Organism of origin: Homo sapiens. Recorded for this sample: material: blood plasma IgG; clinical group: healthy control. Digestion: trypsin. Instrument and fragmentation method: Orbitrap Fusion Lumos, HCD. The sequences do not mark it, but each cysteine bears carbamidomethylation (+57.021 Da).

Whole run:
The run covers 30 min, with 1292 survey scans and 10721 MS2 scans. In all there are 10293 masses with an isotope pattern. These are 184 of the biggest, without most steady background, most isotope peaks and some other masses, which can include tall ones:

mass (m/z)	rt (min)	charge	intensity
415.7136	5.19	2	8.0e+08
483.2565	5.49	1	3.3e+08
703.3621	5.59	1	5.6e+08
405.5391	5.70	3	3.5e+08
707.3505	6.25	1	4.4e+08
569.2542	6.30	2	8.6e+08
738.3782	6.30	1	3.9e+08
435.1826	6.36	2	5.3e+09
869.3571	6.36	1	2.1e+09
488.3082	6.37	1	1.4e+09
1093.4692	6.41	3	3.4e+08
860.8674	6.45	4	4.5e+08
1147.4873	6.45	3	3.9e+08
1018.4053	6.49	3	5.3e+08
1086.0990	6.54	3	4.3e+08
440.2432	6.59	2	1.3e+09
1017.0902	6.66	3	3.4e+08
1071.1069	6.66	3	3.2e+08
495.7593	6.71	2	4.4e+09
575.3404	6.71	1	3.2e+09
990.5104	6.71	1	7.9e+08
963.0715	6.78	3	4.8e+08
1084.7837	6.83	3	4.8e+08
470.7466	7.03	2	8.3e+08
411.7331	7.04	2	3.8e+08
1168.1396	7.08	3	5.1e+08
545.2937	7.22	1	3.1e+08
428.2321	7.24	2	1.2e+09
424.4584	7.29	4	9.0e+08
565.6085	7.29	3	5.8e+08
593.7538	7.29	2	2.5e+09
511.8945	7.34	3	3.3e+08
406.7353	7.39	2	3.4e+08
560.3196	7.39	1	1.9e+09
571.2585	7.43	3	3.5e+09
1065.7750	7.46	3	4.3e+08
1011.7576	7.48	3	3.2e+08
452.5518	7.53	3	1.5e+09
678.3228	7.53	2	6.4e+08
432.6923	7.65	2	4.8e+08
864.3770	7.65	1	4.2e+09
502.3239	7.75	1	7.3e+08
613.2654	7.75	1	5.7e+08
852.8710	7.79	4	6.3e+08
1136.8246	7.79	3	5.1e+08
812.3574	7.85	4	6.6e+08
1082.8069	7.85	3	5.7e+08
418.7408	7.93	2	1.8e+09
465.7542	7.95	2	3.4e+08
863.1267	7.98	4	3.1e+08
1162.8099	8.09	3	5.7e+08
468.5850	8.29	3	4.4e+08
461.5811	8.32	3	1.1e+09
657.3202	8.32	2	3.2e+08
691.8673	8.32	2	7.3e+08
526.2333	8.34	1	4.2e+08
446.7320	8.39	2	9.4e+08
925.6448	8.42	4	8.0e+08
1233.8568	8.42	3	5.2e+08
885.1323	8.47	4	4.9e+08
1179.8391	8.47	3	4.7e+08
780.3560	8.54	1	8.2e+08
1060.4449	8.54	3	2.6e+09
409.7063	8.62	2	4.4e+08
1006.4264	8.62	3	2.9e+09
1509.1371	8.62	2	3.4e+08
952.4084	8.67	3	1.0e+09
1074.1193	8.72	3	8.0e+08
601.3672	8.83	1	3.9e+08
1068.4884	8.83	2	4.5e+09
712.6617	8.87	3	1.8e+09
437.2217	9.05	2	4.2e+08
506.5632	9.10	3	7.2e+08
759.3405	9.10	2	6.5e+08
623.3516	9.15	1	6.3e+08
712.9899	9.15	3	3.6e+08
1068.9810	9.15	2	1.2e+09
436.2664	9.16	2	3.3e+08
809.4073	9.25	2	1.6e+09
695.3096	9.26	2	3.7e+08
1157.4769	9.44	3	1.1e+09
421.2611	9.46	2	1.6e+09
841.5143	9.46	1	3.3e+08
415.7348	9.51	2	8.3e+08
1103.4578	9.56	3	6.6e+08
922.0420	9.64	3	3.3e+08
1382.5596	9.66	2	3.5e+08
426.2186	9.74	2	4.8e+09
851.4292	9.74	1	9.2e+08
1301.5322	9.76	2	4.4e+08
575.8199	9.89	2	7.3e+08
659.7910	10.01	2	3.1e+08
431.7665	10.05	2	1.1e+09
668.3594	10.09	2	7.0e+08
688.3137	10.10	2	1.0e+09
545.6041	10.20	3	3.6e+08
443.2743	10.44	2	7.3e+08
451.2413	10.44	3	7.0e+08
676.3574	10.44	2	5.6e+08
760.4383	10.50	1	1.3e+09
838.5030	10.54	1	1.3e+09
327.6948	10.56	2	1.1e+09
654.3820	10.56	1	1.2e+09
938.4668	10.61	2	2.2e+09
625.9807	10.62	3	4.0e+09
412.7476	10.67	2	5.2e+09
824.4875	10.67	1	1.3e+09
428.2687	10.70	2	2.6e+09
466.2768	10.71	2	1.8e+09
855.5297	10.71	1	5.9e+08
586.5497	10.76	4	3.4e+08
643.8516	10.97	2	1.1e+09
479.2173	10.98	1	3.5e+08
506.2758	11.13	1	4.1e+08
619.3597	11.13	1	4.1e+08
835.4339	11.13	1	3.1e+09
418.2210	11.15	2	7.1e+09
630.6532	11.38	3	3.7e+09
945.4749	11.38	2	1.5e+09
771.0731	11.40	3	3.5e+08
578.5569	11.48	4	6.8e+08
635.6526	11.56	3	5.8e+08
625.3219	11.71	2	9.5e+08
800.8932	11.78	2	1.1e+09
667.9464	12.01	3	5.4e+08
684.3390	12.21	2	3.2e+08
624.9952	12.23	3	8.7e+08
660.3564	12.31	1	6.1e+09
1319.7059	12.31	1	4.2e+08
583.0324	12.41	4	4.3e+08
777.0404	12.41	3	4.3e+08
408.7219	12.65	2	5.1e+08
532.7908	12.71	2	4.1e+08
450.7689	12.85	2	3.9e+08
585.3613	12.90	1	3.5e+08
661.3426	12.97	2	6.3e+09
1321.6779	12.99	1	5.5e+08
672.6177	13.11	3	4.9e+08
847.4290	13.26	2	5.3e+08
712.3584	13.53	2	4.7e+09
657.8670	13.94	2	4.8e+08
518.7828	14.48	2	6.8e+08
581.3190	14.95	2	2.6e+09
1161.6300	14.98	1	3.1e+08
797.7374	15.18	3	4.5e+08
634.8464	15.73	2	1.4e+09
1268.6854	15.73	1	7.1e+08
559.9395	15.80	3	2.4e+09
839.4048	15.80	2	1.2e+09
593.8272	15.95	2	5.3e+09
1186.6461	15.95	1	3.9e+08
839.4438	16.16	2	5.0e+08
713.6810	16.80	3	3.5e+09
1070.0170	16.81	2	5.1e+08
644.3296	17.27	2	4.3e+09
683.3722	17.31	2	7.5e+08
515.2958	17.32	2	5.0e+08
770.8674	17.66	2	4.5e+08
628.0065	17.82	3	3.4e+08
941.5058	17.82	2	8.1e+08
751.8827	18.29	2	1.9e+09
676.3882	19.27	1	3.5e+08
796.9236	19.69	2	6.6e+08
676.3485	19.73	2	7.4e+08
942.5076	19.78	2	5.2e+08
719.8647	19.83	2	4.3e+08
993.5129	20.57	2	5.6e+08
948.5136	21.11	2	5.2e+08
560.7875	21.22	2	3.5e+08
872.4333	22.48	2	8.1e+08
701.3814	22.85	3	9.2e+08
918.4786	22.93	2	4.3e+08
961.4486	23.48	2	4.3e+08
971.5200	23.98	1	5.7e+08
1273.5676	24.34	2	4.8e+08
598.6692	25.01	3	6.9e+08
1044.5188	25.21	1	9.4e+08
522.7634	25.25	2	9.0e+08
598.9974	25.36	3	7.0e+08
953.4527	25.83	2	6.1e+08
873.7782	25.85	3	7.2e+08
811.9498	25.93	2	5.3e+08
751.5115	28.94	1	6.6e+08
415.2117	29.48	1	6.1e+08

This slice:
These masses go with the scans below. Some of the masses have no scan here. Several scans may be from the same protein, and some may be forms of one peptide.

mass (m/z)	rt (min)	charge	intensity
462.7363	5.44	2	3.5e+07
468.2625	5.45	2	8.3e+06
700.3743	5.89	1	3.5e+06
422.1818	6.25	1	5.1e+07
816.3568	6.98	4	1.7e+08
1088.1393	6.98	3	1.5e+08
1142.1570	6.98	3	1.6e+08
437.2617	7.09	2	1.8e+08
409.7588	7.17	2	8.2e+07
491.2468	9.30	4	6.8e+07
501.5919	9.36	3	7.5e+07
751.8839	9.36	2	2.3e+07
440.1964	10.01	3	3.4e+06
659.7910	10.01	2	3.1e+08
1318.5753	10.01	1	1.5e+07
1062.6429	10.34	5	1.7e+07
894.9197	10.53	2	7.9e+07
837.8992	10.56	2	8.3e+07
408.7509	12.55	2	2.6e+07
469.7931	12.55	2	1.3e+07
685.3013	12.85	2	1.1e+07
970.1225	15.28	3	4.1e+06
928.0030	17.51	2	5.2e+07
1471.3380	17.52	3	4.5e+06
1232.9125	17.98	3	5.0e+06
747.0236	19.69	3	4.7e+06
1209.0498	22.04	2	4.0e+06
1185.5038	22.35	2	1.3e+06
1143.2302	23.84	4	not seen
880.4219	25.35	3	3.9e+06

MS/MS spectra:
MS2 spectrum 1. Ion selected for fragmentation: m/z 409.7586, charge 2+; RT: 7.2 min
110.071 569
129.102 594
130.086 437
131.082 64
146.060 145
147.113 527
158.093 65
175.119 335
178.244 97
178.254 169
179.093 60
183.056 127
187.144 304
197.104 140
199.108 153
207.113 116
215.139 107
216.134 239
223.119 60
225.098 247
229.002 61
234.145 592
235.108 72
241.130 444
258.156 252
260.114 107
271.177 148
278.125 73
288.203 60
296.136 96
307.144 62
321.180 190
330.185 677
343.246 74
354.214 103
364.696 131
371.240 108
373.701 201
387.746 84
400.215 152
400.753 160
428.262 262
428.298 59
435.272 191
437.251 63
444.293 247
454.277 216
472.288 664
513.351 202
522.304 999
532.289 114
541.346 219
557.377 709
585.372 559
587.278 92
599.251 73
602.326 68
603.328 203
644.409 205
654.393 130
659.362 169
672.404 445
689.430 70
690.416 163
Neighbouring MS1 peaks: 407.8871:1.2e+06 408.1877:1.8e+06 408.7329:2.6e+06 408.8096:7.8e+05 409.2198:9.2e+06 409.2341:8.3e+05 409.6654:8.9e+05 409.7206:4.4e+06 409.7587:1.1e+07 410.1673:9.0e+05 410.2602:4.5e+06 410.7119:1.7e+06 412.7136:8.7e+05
Identified fragments:
- 147.113: y1
- 234.145: y2
- 258.156: b2
- 371.240: b3
- 472.288: b4
- 585.372: b5
- 672.404: b6
- 129.102: y1-H2O
- 130.086: y1-NH3
- 216.134: y2-H2O
- 241.130: b2-NH3
- 354.214: b3-NH3
- 454.277: b4-H2O
- 654.393: b6-H2O
- 343.246: a3
- 444.293: a4
- 557.377: a5
- 644.409: a6
- 400.753: precursor-H2O 2+
Ranking: {"TRLTISK": "strong, 95%"}

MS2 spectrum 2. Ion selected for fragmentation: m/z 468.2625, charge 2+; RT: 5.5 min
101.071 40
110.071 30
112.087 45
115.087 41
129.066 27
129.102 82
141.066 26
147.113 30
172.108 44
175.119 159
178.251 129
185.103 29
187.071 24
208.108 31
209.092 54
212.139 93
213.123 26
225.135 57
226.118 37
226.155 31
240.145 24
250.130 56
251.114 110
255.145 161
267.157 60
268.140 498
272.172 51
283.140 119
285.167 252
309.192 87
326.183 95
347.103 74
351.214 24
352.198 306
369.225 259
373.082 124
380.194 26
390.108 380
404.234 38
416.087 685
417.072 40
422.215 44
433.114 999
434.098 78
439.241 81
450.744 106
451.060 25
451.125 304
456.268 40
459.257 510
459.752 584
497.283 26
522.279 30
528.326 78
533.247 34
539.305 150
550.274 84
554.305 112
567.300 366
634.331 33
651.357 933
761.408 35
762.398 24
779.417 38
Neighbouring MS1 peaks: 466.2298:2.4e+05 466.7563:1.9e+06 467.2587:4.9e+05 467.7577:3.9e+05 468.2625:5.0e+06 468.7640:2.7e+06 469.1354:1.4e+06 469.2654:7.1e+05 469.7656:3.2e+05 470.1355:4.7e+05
Identified fragments:
- 175.119: y1
- 272.172: y2
- 369.225: y3
- 497.283: y4
- 554.305: y5
- 651.357: y6
- 326.183: y6 2+
- 404.234: y7 2+
- 285.167: b2
- 439.241: b4
- 567.300: b5
- 761.408: b7
- 255.145: y2-NH3
- 351.214: y3-H2O
- 352.198: y3-NH3
- 634.331: y6-NH3
- 267.157: b2-H2O
- 268.140: b2-NH3
- 422.215: b4-NH3
- 550.274: b5-NH3
- 101.071: a1
- 539.305: a5
- 459.257: precursor-H2O 2+
- 459.752: precursor-NH3 2+
- 226.118: internal QP
- 283.140: internal PGQ
- 380.194: internal PGQP
- 112.087: Imm-R-NH3
Ranking: {"QRPGQPPR": "very strong, 99%"}

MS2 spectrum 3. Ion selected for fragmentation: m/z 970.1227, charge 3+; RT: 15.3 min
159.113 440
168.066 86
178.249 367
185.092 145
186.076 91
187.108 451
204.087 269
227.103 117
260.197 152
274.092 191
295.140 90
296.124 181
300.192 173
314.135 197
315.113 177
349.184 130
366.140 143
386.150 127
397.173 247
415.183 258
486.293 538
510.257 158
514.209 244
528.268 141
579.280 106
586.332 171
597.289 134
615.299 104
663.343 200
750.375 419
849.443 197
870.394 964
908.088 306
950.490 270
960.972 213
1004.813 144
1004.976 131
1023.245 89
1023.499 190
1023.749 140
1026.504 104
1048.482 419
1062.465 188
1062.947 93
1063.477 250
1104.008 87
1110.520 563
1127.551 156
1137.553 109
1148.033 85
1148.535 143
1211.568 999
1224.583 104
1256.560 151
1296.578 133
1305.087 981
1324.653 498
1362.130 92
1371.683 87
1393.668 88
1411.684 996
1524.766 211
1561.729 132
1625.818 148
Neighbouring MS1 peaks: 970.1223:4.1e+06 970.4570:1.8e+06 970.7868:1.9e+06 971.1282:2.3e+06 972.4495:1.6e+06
Identified fragments:
- 260.197: y2
- 486.293: y4
- 1026.504: y9
- 1127.551: y10
- 1561.729: y14
- 1048.482: y18 2+
- 1148.033: y20 2+
- 1256.560: y22 2+
- 1305.087: y23 2+
- 870.394: y23 3+
- 908.088: y24 3+
- 187.108: b2
- 300.192: b3
- 849.443: y8-NH3
- 1110.520: y10-NH3
- 1104.008: y19-NH3 2+
- 1296.578: y23-NH3 2+
- 159.113: a2
- 315.113: internal PGC
- 386.150: internal PGCA
- 514.209: internal PGCAQ
- 1148.535: y20 2+ iso1
Ranking: {"SVLPGCAQPWNHGETFTCTAAHPELK": "strong, 90%"}

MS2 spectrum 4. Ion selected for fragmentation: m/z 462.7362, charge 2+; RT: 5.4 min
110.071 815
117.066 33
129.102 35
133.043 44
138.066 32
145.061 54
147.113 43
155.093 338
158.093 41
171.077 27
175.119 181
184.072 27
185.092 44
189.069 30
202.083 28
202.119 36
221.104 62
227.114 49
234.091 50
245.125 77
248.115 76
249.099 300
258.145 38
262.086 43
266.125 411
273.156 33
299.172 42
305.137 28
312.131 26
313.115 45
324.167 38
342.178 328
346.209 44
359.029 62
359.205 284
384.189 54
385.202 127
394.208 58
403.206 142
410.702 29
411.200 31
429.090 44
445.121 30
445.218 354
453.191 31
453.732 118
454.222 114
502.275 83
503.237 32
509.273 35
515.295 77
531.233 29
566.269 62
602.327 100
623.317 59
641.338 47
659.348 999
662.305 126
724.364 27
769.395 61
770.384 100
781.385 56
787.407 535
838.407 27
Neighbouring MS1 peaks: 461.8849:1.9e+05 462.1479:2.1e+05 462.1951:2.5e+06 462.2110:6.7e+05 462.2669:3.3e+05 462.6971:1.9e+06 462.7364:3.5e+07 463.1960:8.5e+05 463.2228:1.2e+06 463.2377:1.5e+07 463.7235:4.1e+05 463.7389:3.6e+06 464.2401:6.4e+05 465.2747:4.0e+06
Identified fragments:
- 175.119: y1
- 359.205: y3
- 515.295: y5
- 602.327: y6
- 659.348: y7
- 787.407: y8
- 394.208: y8 2+
- 266.125: b2
- 566.269: b6
- 158.093: y1-NH3
- 245.125: y2-NH3
- 342.178: y3-NH3
- 641.338: y7-H2O
- 769.395: y8-H2O
- 770.384: y8-NH3
- 385.202: y8-H2O 2+
- 248.115: b2-H2O
- 249.099: b2-NH3
- 305.137: b3-H2O
- 453.732: precursor-H2O 2+
- 454.222: precursor-NH3 2+
- 117.066: internal GS-CO
- 145.061: internal GS
- 184.072: internal GSG-H2O
- 185.092: internal PS
- 202.083: internal GSG
- 110.071: Imm-H
Ranking: {"HQGSGVPSR": "very strong, 99%"}

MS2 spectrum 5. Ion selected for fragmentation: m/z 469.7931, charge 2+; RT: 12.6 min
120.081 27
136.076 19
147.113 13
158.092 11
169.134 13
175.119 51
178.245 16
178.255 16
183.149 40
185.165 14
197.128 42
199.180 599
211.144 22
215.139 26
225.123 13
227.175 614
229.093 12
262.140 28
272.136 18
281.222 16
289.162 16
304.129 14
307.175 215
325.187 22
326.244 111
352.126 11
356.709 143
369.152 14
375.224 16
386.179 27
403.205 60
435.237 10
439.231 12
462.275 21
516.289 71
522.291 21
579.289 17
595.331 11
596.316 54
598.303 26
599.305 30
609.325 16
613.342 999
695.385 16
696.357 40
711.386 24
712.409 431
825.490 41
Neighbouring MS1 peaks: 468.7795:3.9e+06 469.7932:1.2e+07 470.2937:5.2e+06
Identified fragments:
- 175.119: y1
- 289.162: y2
- 403.205: y3
- 516.289: y4
- 613.342: y5
- 307.175: y5 2+
- 712.409: y6
- 356.709: y6 2+
- 825.490: y7
- 227.175: b2
- 326.244: b3
- 158.092: y1-NH3
- 272.136: y2-NH3
- 386.179: y3-NH3
- 596.316: y5-NH3
- 695.385: y6-NH3
- 199.180: a2
- 169.134: internal VP-CO
- 183.149: internal PL-CO
- 197.128: internal VP
- 211.144: internal PL
- 229.093: internal NN
- 325.187: internal PLN
- 439.231: internal PLNN
Ranking: {"IIVPLNNR": "very strong, 99%"}

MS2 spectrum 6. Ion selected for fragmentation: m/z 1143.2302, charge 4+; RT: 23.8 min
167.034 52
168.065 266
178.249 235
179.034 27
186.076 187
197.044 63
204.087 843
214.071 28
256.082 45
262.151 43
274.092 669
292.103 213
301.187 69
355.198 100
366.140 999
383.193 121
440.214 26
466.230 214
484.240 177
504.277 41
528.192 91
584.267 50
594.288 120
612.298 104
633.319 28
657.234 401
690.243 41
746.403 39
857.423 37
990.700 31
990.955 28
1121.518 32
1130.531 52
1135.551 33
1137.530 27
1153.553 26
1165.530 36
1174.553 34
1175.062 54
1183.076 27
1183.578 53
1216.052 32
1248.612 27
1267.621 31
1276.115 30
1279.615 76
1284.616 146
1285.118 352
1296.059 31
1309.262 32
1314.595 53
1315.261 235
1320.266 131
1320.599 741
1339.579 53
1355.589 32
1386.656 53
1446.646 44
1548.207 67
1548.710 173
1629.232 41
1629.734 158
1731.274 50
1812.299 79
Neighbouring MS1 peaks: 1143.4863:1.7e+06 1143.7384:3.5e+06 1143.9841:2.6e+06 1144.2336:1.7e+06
Identified fragments:
- 262.151: y2
- 504.277: y4
- 633.319: y5
- 746.403: y6
- 1279.615: y11
- 168.065: oxonium HexNAc-2H2O
- 186.076: oxonium HexNAc-H2O
- 204.087: oxonium HexNAc
- 274.092: oxonium NeuAc-H2O
- 292.103: oxonium NeuAc
- 366.140: oxonium HexHexNAc
- 528.192: oxonium Hex2HexNAc
- 657.234: oxonium HexHexNAcNeuAc
- 1183.076: Y0 2+
- 1284.616: Y1 2+
- 1548.207: Y4 2+
- 1629.232: Y5 2+
- 1183.578: Y0 2+ iso1
- 1285.118: Y1 2+ iso1
- 1548.710: Y4 2+ iso1
Ranking: {"AALAAFNAQNN[+2204.7724]GSNFQLEEISR": "strong, 90%"}

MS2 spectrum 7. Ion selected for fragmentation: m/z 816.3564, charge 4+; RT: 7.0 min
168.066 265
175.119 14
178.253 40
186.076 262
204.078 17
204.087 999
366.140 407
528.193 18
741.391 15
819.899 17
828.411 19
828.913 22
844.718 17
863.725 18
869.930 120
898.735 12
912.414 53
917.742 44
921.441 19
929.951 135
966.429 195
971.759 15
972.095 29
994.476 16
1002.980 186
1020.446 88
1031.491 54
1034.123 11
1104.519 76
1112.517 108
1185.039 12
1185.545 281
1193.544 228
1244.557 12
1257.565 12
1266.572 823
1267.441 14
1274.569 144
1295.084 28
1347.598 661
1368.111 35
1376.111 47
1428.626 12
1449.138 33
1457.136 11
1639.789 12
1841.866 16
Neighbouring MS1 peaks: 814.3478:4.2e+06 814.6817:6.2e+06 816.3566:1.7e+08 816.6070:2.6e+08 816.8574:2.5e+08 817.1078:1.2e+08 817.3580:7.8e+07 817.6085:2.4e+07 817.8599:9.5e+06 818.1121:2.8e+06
Identified fragments: no ion series assigned
Ranking: none found

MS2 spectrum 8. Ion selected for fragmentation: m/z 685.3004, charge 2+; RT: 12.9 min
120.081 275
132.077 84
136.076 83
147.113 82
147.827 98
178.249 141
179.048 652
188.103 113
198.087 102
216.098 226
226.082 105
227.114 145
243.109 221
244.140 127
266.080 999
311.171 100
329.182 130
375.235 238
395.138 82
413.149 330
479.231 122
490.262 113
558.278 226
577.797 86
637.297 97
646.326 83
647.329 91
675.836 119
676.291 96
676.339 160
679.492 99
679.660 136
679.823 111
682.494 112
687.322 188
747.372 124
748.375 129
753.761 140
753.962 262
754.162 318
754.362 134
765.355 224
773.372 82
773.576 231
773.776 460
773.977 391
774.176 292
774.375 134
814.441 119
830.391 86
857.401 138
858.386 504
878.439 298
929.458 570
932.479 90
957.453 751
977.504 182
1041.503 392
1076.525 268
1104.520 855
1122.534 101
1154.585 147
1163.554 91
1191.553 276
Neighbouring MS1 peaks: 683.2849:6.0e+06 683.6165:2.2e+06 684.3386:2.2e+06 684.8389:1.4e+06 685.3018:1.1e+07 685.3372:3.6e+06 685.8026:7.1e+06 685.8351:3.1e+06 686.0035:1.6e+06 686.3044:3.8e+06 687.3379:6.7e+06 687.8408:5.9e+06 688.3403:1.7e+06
Identified fragments:
- 179.048: y1
- 266.080: y2
- 413.149: y3
- 244.140: b2
- 558.278: b4
- 687.322: b5
- 858.386: b7
- 957.453: b8
- 479.231: b8 2+
- 1104.520: b9
- 1191.553: b10
- 395.138: y3-H2O
- 227.114: b2-NH3
- 830.391: a7
- 929.458: a8
- 1076.525: a9
- 1163.554: a10
- 676.291: precursor-H2O 2+
- 120.081: Imm-F
Ranking: {"SRWQEGNVFSC": "very strong, 99%"}

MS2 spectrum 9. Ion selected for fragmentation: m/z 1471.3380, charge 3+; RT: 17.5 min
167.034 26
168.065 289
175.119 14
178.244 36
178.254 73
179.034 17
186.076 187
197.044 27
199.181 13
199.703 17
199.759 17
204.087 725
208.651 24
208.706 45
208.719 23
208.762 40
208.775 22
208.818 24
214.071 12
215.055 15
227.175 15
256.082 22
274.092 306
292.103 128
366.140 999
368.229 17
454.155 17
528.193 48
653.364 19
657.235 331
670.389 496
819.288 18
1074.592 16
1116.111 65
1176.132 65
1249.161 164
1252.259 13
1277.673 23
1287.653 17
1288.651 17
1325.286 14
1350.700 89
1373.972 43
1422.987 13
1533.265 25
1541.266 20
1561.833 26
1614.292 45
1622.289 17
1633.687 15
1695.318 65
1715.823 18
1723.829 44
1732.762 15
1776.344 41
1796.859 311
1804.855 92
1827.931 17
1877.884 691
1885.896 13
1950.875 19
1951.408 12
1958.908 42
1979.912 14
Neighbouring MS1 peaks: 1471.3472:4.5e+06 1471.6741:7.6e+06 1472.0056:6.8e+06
Identified fragments: no ion series assigned
Ranking: no reliable match

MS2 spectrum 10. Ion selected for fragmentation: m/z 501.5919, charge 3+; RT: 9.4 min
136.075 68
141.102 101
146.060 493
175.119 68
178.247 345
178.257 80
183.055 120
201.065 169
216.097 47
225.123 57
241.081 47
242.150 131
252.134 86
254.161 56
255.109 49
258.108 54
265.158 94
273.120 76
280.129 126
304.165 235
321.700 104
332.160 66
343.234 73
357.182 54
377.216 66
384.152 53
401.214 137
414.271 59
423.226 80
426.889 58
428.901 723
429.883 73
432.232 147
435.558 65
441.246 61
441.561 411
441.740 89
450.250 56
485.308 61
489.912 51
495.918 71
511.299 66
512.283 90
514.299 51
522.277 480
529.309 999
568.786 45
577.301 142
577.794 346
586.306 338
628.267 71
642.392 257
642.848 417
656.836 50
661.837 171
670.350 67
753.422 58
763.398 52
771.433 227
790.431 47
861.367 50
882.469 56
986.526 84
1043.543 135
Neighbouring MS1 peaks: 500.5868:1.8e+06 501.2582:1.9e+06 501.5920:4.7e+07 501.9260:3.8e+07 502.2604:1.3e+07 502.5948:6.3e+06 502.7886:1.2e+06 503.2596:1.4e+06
Identified fragments:
- 529.309: y4
- 265.158: y4 2+
- 642.392: y5
- 321.700: y5 2+
- 771.433: y6
- 450.250: y7 2+
- 986.526: y8
- 1043.543: y9
- 522.277: y9 2+
- 586.306: y10 2+
- 642.848: y11 2+
- 428.901: y11 3+
- 332.160: b2
- 861.367: b7
- 511.299: y4-H2O
- 512.283: y4-NH3
- 753.422: y6-H2O
- 377.216: y6-H2O 2+
- 882.469: y7-NH3
- 441.246: y7-H2O 2+
- 441.740: y7-NH3 2+
- 577.301: y10-H2O 2+
- 577.794: y10-NH3 2+
- 304.165: a2
- 495.918: precursor-NH3 3+
- 216.097: internal SQ
- 242.150: internal LQ
- 254.161: internal PR
- 255.109: internal QGS-H2O
- 258.108: internal QE
- 273.120: internal QGS
Ranking: {"W[+31.9898]LQGSQELPREK": "strong, 90%"}

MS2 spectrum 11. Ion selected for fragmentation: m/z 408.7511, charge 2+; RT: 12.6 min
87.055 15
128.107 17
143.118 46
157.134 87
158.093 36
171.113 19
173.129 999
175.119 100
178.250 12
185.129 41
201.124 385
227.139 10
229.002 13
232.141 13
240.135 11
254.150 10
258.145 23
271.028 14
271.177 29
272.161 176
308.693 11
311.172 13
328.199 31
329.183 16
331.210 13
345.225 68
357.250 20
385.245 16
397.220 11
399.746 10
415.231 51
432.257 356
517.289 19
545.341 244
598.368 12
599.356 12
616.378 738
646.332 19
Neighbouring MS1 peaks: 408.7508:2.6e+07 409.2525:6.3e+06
Identified fragments:
- 175.119: y1
- 345.225: y3
- 432.257: y4
- 545.341: y5
- 616.378: y6
- 308.693: y6 2+
- 201.124: b2
- 272.161: b3
- 385.245: b4
- 158.093: y1-NH3
- 271.177: y2-NH3
- 328.199: y3-NH3
- 415.231: y4-NH3
- 598.368: y6-H2O
- 599.356: y6-NH3
- 254.150: b3-H2O
- 173.129: a2
- 357.250: a4
- 399.746: precursor-H2O 2+
- 143.118: internal GL-CO
- 157.134: internal LA-CO
- 171.113: internal GL
- 185.129: internal LA
- 240.135: internal ISG-H2O
- 258.145: internal ISG
- 329.183: internal AISG
Ranking: {"SLAISGLR": "very strong, 99%"}

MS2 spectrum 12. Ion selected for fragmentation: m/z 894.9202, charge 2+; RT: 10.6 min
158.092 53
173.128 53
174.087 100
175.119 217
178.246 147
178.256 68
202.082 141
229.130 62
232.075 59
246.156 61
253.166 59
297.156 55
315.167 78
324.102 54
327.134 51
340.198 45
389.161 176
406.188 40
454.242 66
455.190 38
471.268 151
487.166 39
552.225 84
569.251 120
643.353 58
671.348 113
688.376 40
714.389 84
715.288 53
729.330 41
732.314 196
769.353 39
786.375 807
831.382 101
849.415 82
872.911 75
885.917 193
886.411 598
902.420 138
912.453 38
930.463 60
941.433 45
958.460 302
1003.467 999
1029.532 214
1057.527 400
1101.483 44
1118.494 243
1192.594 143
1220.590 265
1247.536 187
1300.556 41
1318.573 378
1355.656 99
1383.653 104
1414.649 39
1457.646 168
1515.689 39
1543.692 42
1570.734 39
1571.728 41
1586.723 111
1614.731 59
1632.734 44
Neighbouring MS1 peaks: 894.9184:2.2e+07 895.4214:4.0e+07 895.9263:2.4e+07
Identified fragments:
- 175.119: y1
- 246.156: y2
- 406.188: y3
- 569.251: y4
- 732.314: y5
- 831.382: y6
- 902.420: y7
- 1003.467: y8
- 1118.494: y9
- 1247.536: y10
- 1318.573: y11
- 202.082: b2
- 315.167: b3
- 471.268: b4
- 671.348: b6
- 786.375: b7
- 958.460: b9
- 1057.527: b10
- 1220.590: b11
- 1383.653: b12
- 1543.692: b13
- 1614.731: b14
- 158.092: y1-NH3
- 229.130: y2-NH3
- 389.161: y3-NH3
- 552.225: y4-NH3
- 715.288: y5-NH3
- 1300.556: y11-H2O
- 1457.646: y12-NH3
- 729.330: y12-NH3 2+
- 1570.734: y13-NH3
- 297.156: b3-H2O
- 454.242: b4-NH3
- 769.353: b7-NH3
- 941.433: b9-NH3
- 174.087: a2
- 643.353: a6
- 930.463: a9
- 1029.532: a10
- 1192.594: a11
- 1355.656: a12
- 1515.689: a13
- 1586.723: a14
- 885.917: precursor-H2O 2+
- 886.411: precursor-NH3 2+
- 232.075: internal CA
- 324.102: internal YC
- 327.134: internal YY
- 487.166: internal YYC
- 1571.728: y13-NH3 iso1
Ranking: {"NSLRAEDTAVYYCAR": "very strong, 99%"}

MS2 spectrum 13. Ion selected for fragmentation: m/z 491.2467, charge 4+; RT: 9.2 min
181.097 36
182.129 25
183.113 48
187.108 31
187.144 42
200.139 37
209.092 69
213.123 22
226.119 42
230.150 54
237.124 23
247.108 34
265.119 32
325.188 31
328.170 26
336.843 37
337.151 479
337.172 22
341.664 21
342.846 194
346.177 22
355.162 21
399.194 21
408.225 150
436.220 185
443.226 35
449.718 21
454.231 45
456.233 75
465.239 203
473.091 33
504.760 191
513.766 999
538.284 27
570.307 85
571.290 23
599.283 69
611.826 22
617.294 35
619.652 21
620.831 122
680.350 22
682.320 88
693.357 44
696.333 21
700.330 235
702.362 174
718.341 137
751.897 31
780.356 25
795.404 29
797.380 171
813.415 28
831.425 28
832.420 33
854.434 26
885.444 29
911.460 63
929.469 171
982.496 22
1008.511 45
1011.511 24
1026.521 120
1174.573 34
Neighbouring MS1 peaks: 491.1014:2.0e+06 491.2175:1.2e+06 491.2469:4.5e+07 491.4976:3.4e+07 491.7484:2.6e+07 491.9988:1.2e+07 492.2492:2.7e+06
Identified fragments: no ion series assigned
Ranking: no confident match

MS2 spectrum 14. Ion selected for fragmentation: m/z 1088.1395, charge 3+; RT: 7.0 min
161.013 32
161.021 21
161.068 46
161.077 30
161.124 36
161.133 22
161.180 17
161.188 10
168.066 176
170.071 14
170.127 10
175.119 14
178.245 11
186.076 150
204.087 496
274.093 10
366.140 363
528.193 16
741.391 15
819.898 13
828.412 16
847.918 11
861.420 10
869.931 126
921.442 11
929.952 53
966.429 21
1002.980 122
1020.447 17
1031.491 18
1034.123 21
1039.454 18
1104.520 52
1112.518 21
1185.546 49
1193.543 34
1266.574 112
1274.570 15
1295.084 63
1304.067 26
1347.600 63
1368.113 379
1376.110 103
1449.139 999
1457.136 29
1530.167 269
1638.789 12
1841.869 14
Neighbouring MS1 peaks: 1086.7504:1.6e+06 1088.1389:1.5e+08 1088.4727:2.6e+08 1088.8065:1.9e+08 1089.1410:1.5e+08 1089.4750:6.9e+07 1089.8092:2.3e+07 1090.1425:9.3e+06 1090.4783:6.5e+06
Identified fragments: no ion series assigned
Ranking: none found

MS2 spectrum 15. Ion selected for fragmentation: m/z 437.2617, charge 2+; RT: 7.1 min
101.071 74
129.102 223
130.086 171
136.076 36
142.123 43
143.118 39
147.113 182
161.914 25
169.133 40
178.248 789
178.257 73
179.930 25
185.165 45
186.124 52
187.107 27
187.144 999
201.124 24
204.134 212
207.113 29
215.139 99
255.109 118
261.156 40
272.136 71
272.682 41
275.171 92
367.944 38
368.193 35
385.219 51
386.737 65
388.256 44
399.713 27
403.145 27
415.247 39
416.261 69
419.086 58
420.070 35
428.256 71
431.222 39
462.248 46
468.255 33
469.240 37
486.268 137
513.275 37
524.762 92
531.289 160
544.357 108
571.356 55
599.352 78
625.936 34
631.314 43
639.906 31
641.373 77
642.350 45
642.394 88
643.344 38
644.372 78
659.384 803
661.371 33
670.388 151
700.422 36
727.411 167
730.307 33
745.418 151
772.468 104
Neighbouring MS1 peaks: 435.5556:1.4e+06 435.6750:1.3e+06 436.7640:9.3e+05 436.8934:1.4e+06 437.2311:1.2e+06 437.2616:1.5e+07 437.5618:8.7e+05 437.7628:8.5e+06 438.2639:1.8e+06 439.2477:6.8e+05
Identified fragments:
- 147.113: y1
- 204.134: y2
- 275.171: y3
- 388.256: y4
- 544.357: y5
- 272.682: y5 2+
- 659.384: y6
- 772.468: y7
- 386.737: y7 2+
- 215.139: b2
- 486.268: b4
- 599.352: b5
- 670.388: b6
- 727.411: b7
- 129.102: y1-H2O
- 130.086: y1-NH3
- 186.124: y2-H2O
- 187.107: y2-NH3
- 641.373: y6-H2O
- 468.255: b4-H2O
- 469.240: b4-NH3
- 187.144: a2
- 571.356: a5
- 642.394: a6
- 428.256: precursor-H2O 2+
- 272.136: internal DR
- 385.219: internal IDR
Ranking: {"TIDRLAGK": "very strong, 99%"}

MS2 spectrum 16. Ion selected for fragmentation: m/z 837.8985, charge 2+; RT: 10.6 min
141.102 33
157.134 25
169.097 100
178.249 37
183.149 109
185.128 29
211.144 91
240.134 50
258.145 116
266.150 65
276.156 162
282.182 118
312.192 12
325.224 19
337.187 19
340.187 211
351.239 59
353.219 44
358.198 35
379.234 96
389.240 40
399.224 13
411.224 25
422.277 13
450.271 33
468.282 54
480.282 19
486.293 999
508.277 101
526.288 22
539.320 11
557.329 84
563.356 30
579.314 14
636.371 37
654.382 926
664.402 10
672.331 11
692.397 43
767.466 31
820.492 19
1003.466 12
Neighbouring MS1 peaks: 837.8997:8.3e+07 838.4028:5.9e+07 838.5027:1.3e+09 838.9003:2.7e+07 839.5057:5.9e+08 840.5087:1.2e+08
Identified fragments:
- 1003.466: y8
- 672.331: b6
Ranking: {"SLRAEDTAVYYCAR": "weak, 50%", "another sequence or form": "weak, 50%"}

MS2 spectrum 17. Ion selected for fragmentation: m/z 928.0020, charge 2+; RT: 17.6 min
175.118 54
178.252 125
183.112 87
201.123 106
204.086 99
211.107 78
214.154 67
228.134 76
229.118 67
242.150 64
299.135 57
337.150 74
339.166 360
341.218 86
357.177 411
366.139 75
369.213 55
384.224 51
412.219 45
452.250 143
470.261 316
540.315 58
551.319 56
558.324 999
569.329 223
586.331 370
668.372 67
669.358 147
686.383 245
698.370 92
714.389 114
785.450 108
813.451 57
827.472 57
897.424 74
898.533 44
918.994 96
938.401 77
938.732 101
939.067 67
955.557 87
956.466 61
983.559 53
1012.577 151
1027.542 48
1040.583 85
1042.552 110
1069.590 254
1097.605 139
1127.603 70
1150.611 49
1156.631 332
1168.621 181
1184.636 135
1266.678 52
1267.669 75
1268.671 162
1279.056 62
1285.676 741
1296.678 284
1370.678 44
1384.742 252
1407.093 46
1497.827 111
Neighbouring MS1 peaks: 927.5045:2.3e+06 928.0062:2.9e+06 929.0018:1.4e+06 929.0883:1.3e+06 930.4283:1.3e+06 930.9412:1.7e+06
Identified fragments:
- 714.389: y6
- 827.472: y7
- 898.533: y8
- 1497.827: y13
- 228.134: b2
- 357.177: b3
- 669.358: b6
- 956.466: b8
- 1168.621: y10-NH3
- 211.107: b2-NH3
- 339.166: b3-H2O
- 918.994: precursor-NH3 2+
Ranking: {"NLEPSKWTAILGLHM[+15.9949]K selected as M+1": "weak, 45%", "another sequence or form": "weak, 55%"}

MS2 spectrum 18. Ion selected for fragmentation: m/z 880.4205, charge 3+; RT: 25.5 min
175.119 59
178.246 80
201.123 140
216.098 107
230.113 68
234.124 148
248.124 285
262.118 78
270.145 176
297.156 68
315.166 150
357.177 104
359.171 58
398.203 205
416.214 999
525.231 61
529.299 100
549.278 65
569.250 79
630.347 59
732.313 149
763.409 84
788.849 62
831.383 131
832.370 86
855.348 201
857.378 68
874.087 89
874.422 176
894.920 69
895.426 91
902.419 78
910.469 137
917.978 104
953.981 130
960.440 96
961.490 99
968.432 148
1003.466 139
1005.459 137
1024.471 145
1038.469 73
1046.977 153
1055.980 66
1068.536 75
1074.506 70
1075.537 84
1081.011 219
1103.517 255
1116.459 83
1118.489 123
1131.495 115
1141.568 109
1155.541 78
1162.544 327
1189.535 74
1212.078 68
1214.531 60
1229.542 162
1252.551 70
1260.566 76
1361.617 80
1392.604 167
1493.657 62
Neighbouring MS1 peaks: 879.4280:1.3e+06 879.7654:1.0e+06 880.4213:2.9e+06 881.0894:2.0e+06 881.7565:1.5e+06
Identified fragments:
- 248.124: y2
- 416.214: y4
- 529.299: y5
- 630.347: y6
- 262.118: b2
- 359.171: b3
- 857.378: b8
- 1116.459: b11
- 1229.542: b12
- 1392.604: b13
- 1493.657: b14
- 230.113: y2-H2O
- 398.203: y4-H2O
- 234.124: a2
- 874.422: precursor-H2O 3+
- 270.145: internal PAT
- 525.231: internal PPSQD
Ranking: {"NFPPSQDASGDLYTTSSQLTLPATQ": "strong, 90%"}
Likely interfering peptide: NTVYLQMNSLRAEDTAVYYCAR (3+, m/z 880.08): y1 175.119, b2 216.098, b3 315.166, y4 569.250, y5 732.313, y6 831.383, y7 902.419, y8 1003.466, y9 1118.489

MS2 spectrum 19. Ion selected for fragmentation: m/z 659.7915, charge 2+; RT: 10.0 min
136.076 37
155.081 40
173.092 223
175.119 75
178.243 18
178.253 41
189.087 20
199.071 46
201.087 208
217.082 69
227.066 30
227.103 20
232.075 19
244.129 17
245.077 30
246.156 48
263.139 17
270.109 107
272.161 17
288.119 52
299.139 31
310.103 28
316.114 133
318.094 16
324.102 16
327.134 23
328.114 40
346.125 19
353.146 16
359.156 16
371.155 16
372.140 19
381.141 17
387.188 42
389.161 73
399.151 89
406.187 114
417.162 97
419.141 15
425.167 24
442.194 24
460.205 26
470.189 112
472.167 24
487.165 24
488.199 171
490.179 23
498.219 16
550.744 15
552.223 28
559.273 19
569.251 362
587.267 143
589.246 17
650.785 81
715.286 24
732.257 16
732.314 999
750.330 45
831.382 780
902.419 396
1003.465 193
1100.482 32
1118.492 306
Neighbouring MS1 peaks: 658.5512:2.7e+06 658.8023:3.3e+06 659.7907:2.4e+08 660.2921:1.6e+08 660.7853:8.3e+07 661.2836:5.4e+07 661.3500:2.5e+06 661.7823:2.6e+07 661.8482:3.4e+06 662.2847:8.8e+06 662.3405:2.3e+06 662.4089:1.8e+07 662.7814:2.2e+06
Compared with scan 12, the neutral mass is about 470.26 Da lighter. The peaks in common include that scan's y2, y3, y4, y5, y6, y7, y8 and y9. Shifted by that mass: scan 12's b6 to 201.087 (b2 here), b7 to 316.114 (b3 here), b9 to 488.199 (b5 here), b10 to 587.267 (b6 here), b11 to 750.330 (b7 here).
Identified fragments:
- 175.119: y1
- 246.156: y2
- 406.187: y3
- 569.251: y4
- 732.314: y5
- 831.382: y6
- 902.419: y7
- 1003.465: y8
- 1118.492: y9
- 201.087: b2
- 316.114: b3
- 417.162: b4
- 488.199: b5
- 587.267: b6
- 750.330: b7
- 389.161: y3-NH3
- 552.223: y4-NH3
- 715.286: y5-NH3
- 1100.482: y9-H2O
- 550.744: y9-H2O 2+
- 399.151: b4-H2O
- 470.189: b5-H2O
- 173.092: a2
- 288.119: a3
- 460.205: a5
- 559.273: a6
- 650.785: precursor-H2O 2+
- 189.087: internal DT-CO
- 199.071: internal DT-H2O
- 217.082: internal DT
- 227.066: internal ED-H2O
- 232.075: internal CA
- 245.077: internal ED
- 263.139: internal VY
- 272.161: internal TAV
- 299.139: internal YY-CO
- 324.102: internal YC
- 327.134: internal YY
- 328.114: internal EDT-H2O
- 346.125: internal EDT
- 387.188: internal DTAV
- 487.165: internal YYC
- 136.076: Imm-Y
Ranking: {"AEDTAVYYCAR": "very strong, 99%"}

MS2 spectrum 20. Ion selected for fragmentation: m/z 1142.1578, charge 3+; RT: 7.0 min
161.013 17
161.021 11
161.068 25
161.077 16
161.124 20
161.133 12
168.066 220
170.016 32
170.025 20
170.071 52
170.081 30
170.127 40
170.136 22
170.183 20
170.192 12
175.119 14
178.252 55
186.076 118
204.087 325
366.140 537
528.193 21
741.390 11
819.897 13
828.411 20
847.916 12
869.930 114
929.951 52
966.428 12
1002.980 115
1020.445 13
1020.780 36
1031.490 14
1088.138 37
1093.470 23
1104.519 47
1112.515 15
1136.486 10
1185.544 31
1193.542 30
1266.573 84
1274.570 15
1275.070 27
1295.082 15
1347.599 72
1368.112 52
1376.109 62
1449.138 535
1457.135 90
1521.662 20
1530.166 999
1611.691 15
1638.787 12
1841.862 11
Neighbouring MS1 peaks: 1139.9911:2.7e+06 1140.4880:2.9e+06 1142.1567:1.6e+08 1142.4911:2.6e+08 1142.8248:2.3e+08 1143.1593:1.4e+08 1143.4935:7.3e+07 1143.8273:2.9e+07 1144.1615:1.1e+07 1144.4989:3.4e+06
Identified fragments: no ion series assigned
Ranking: no peptide assigned

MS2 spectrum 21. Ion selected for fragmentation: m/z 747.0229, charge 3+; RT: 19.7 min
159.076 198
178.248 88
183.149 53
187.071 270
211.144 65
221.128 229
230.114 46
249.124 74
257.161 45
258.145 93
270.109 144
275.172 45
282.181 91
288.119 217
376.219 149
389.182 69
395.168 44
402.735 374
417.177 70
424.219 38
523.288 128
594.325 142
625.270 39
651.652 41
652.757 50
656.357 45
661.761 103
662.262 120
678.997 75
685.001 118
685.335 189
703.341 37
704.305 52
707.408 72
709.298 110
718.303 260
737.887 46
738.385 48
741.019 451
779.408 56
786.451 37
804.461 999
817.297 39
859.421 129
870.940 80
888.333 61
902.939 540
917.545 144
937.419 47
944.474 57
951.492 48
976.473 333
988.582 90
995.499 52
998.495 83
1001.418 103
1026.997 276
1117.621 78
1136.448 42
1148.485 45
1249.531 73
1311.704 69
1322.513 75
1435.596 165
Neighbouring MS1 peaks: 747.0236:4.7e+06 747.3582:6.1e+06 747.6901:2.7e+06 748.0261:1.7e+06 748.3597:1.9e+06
Identified fragments:
- 275.172: y2
- 376.219: y3
- 523.288: y4
- 594.325: y5
- 707.408: y6
- 804.461: y7
- 402.735: y7 2+
- 917.545: y8
- 988.582: y9
- 1117.621: y10
- 1311.704: y12
- 656.357: y12 2+
- 779.408: y14 2+
- 859.421: y15 2+
- 902.939: y16 2+
- 976.473: y17 2+
- 1026.997: y18 2+
- 685.001: y18 3+
- 187.071: b2
- 288.119: b3
- 1322.513: b12
- 661.761: b12 2+
- 1435.596: b13
- 718.303: b13 2+
- 257.161: y2-H2O
- 258.145: y2-NH3
- 786.451: y7-H2O
- 870.940: y16-CH4SO 2+
- 944.474: y17-CH4SO 2+
- 270.109: b3-H2O
- 417.177: b4-H2O
- 652.757: b12-H2O 2+
- 709.298: b13-H2O 2+
- 159.076: a2
- 741.019: precursor-H2O 3+
- 183.149: internal LP-CO
- 211.144: internal LP
- 221.128: internal TF-CO
- 230.114: internal TQ
- 249.124: internal TF
- 282.181: internal ALP
- 395.168: internal GHEA
- 662.262: b12 2+ iso1
- 685.335: y18 3+ iso1
Ranking: {"GETFSCM[+15.9949]VGHEALPLAFTQK": "very strong, 99%"}

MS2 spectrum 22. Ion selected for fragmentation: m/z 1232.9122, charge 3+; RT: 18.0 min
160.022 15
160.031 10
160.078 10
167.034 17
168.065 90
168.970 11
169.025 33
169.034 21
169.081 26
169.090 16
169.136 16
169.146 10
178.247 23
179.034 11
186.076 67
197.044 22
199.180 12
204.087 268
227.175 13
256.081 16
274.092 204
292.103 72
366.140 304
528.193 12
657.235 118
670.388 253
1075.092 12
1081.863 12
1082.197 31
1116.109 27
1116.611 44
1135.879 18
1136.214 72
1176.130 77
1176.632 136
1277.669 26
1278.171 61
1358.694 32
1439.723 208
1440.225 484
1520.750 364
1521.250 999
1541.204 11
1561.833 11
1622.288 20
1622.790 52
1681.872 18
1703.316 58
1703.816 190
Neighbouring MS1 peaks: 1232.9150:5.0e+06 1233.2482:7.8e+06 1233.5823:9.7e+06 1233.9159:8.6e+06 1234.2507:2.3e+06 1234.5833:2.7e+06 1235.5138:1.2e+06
Identified fragments: no ion series assigned
Ranking: unidentified

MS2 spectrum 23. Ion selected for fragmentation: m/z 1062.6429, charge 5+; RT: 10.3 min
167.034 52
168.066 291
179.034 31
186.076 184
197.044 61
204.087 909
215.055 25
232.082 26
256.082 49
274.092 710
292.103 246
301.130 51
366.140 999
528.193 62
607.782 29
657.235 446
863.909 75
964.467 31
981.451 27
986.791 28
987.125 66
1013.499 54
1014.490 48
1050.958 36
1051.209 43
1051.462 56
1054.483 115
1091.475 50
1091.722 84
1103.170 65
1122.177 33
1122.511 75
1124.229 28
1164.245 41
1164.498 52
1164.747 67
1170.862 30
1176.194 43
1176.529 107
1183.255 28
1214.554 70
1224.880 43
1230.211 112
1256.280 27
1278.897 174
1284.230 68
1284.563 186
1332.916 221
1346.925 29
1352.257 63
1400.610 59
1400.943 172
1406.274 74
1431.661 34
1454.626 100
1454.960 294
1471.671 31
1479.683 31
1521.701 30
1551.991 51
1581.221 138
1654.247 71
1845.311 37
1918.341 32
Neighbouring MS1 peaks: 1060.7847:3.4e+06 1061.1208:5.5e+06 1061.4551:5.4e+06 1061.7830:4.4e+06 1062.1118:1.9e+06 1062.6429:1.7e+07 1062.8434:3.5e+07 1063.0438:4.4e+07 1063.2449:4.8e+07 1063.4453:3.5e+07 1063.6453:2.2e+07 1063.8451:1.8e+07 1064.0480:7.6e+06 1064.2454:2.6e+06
Identified fragments: no ion series assigned
Ranking: none found

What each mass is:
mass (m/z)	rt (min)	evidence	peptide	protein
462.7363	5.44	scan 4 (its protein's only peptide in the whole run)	HQGSGVPSR	IGLV5-48 (rests on one peptide)
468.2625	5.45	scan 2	QRPGQPPR	IGKV2-24 (or a close relative)
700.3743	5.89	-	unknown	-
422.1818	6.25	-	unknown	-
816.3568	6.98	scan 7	unknown	-
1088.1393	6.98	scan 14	unknown	-
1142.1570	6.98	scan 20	unknown	-
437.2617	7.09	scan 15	TIDRLAGK	Immunoglobulin alpha-2 heavy chain (P0DOX2) (or a close relative)
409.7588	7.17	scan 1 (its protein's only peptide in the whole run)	TRLTISK	IGHV2-70D (or a close relative) (rests on one peptide)
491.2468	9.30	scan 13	unknown	-
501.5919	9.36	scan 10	W[+31.9898]LQGSQELPREK	Immunoglobulin alpha-2 heavy chain (P0DOX2) (or a close relative)
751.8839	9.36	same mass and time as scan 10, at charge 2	W[+31.9898]LQGSQELPREK	Immunoglobulin alpha-2 heavy chain (P0DOX2) (or a close relative)
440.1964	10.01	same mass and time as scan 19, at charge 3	AEDTAVYYCAR	Immunoglobulin alpha-2 heavy chain (P0DOX2) (or a close relative)
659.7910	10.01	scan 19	AEDTAVYYCAR	Immunoglobulin alpha-2 heavy chain (P0DOX2) (or a close relative)
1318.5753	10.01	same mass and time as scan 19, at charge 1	AEDTAVYYCAR	Immunoglobulin alpha-2 heavy chain (P0DOX2) (or a close relative)
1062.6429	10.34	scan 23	unknown	-
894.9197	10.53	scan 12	NSLRAEDTAVYYCAR	Immunoglobulin alpha-2 heavy chain (P0DOX2) (or a close relative)
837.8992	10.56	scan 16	SLRAEDTAVYYCAR (only a guess)	Immunoglobulin alpha-2 heavy chain (P0DOX2) (or a close relative), if the peptide is right
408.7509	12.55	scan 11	SLAISGLR	IGLV1-47
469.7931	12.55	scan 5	IIVPLNNR	JCHAIN
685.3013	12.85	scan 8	SRWQEGNVFSC	IGHG4
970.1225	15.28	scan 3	SVLPGCAQPWNHGETFTCTAAHPELK	Immunoglobulin alpha-2 heavy chain (P0DOX2) (or a close relative)
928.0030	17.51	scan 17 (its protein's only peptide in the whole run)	NLEPSKWTAILGLHM[+15.9949]K selected as M+1 (only a guess)	TMPRSS15, if the peptide is right (rests on one peptide)
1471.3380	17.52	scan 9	unknown	-
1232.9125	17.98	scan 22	unknown	-
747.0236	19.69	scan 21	GETFSCM[+15.9949]VGHEALPLAFTQK	Immunoglobulin alpha-2 heavy chain (P0DOX2) (or a close relative)
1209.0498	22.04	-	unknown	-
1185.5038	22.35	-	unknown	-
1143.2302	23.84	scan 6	AALAAFNAQNN[+2204.7724]GSNFQLEEISR	AHSG
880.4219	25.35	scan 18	NFPPSQDASGDLYTTSSQLTLPATQ	Immunoglobulin alpha-2 heavy chain (P0DOX2) (or a close relative)

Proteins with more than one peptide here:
- Scans 3, 10, 12, 15, 18, 19 and 21: 7 peptides of Immunoglobulin alpha-2 heavy chain (P0DOX2). These scans cover residues 83-97, 167-191, 289-314, 366-377 and 410-437 of its 455 residues. Each could also come from a close relative. Scan 16 may belong here too.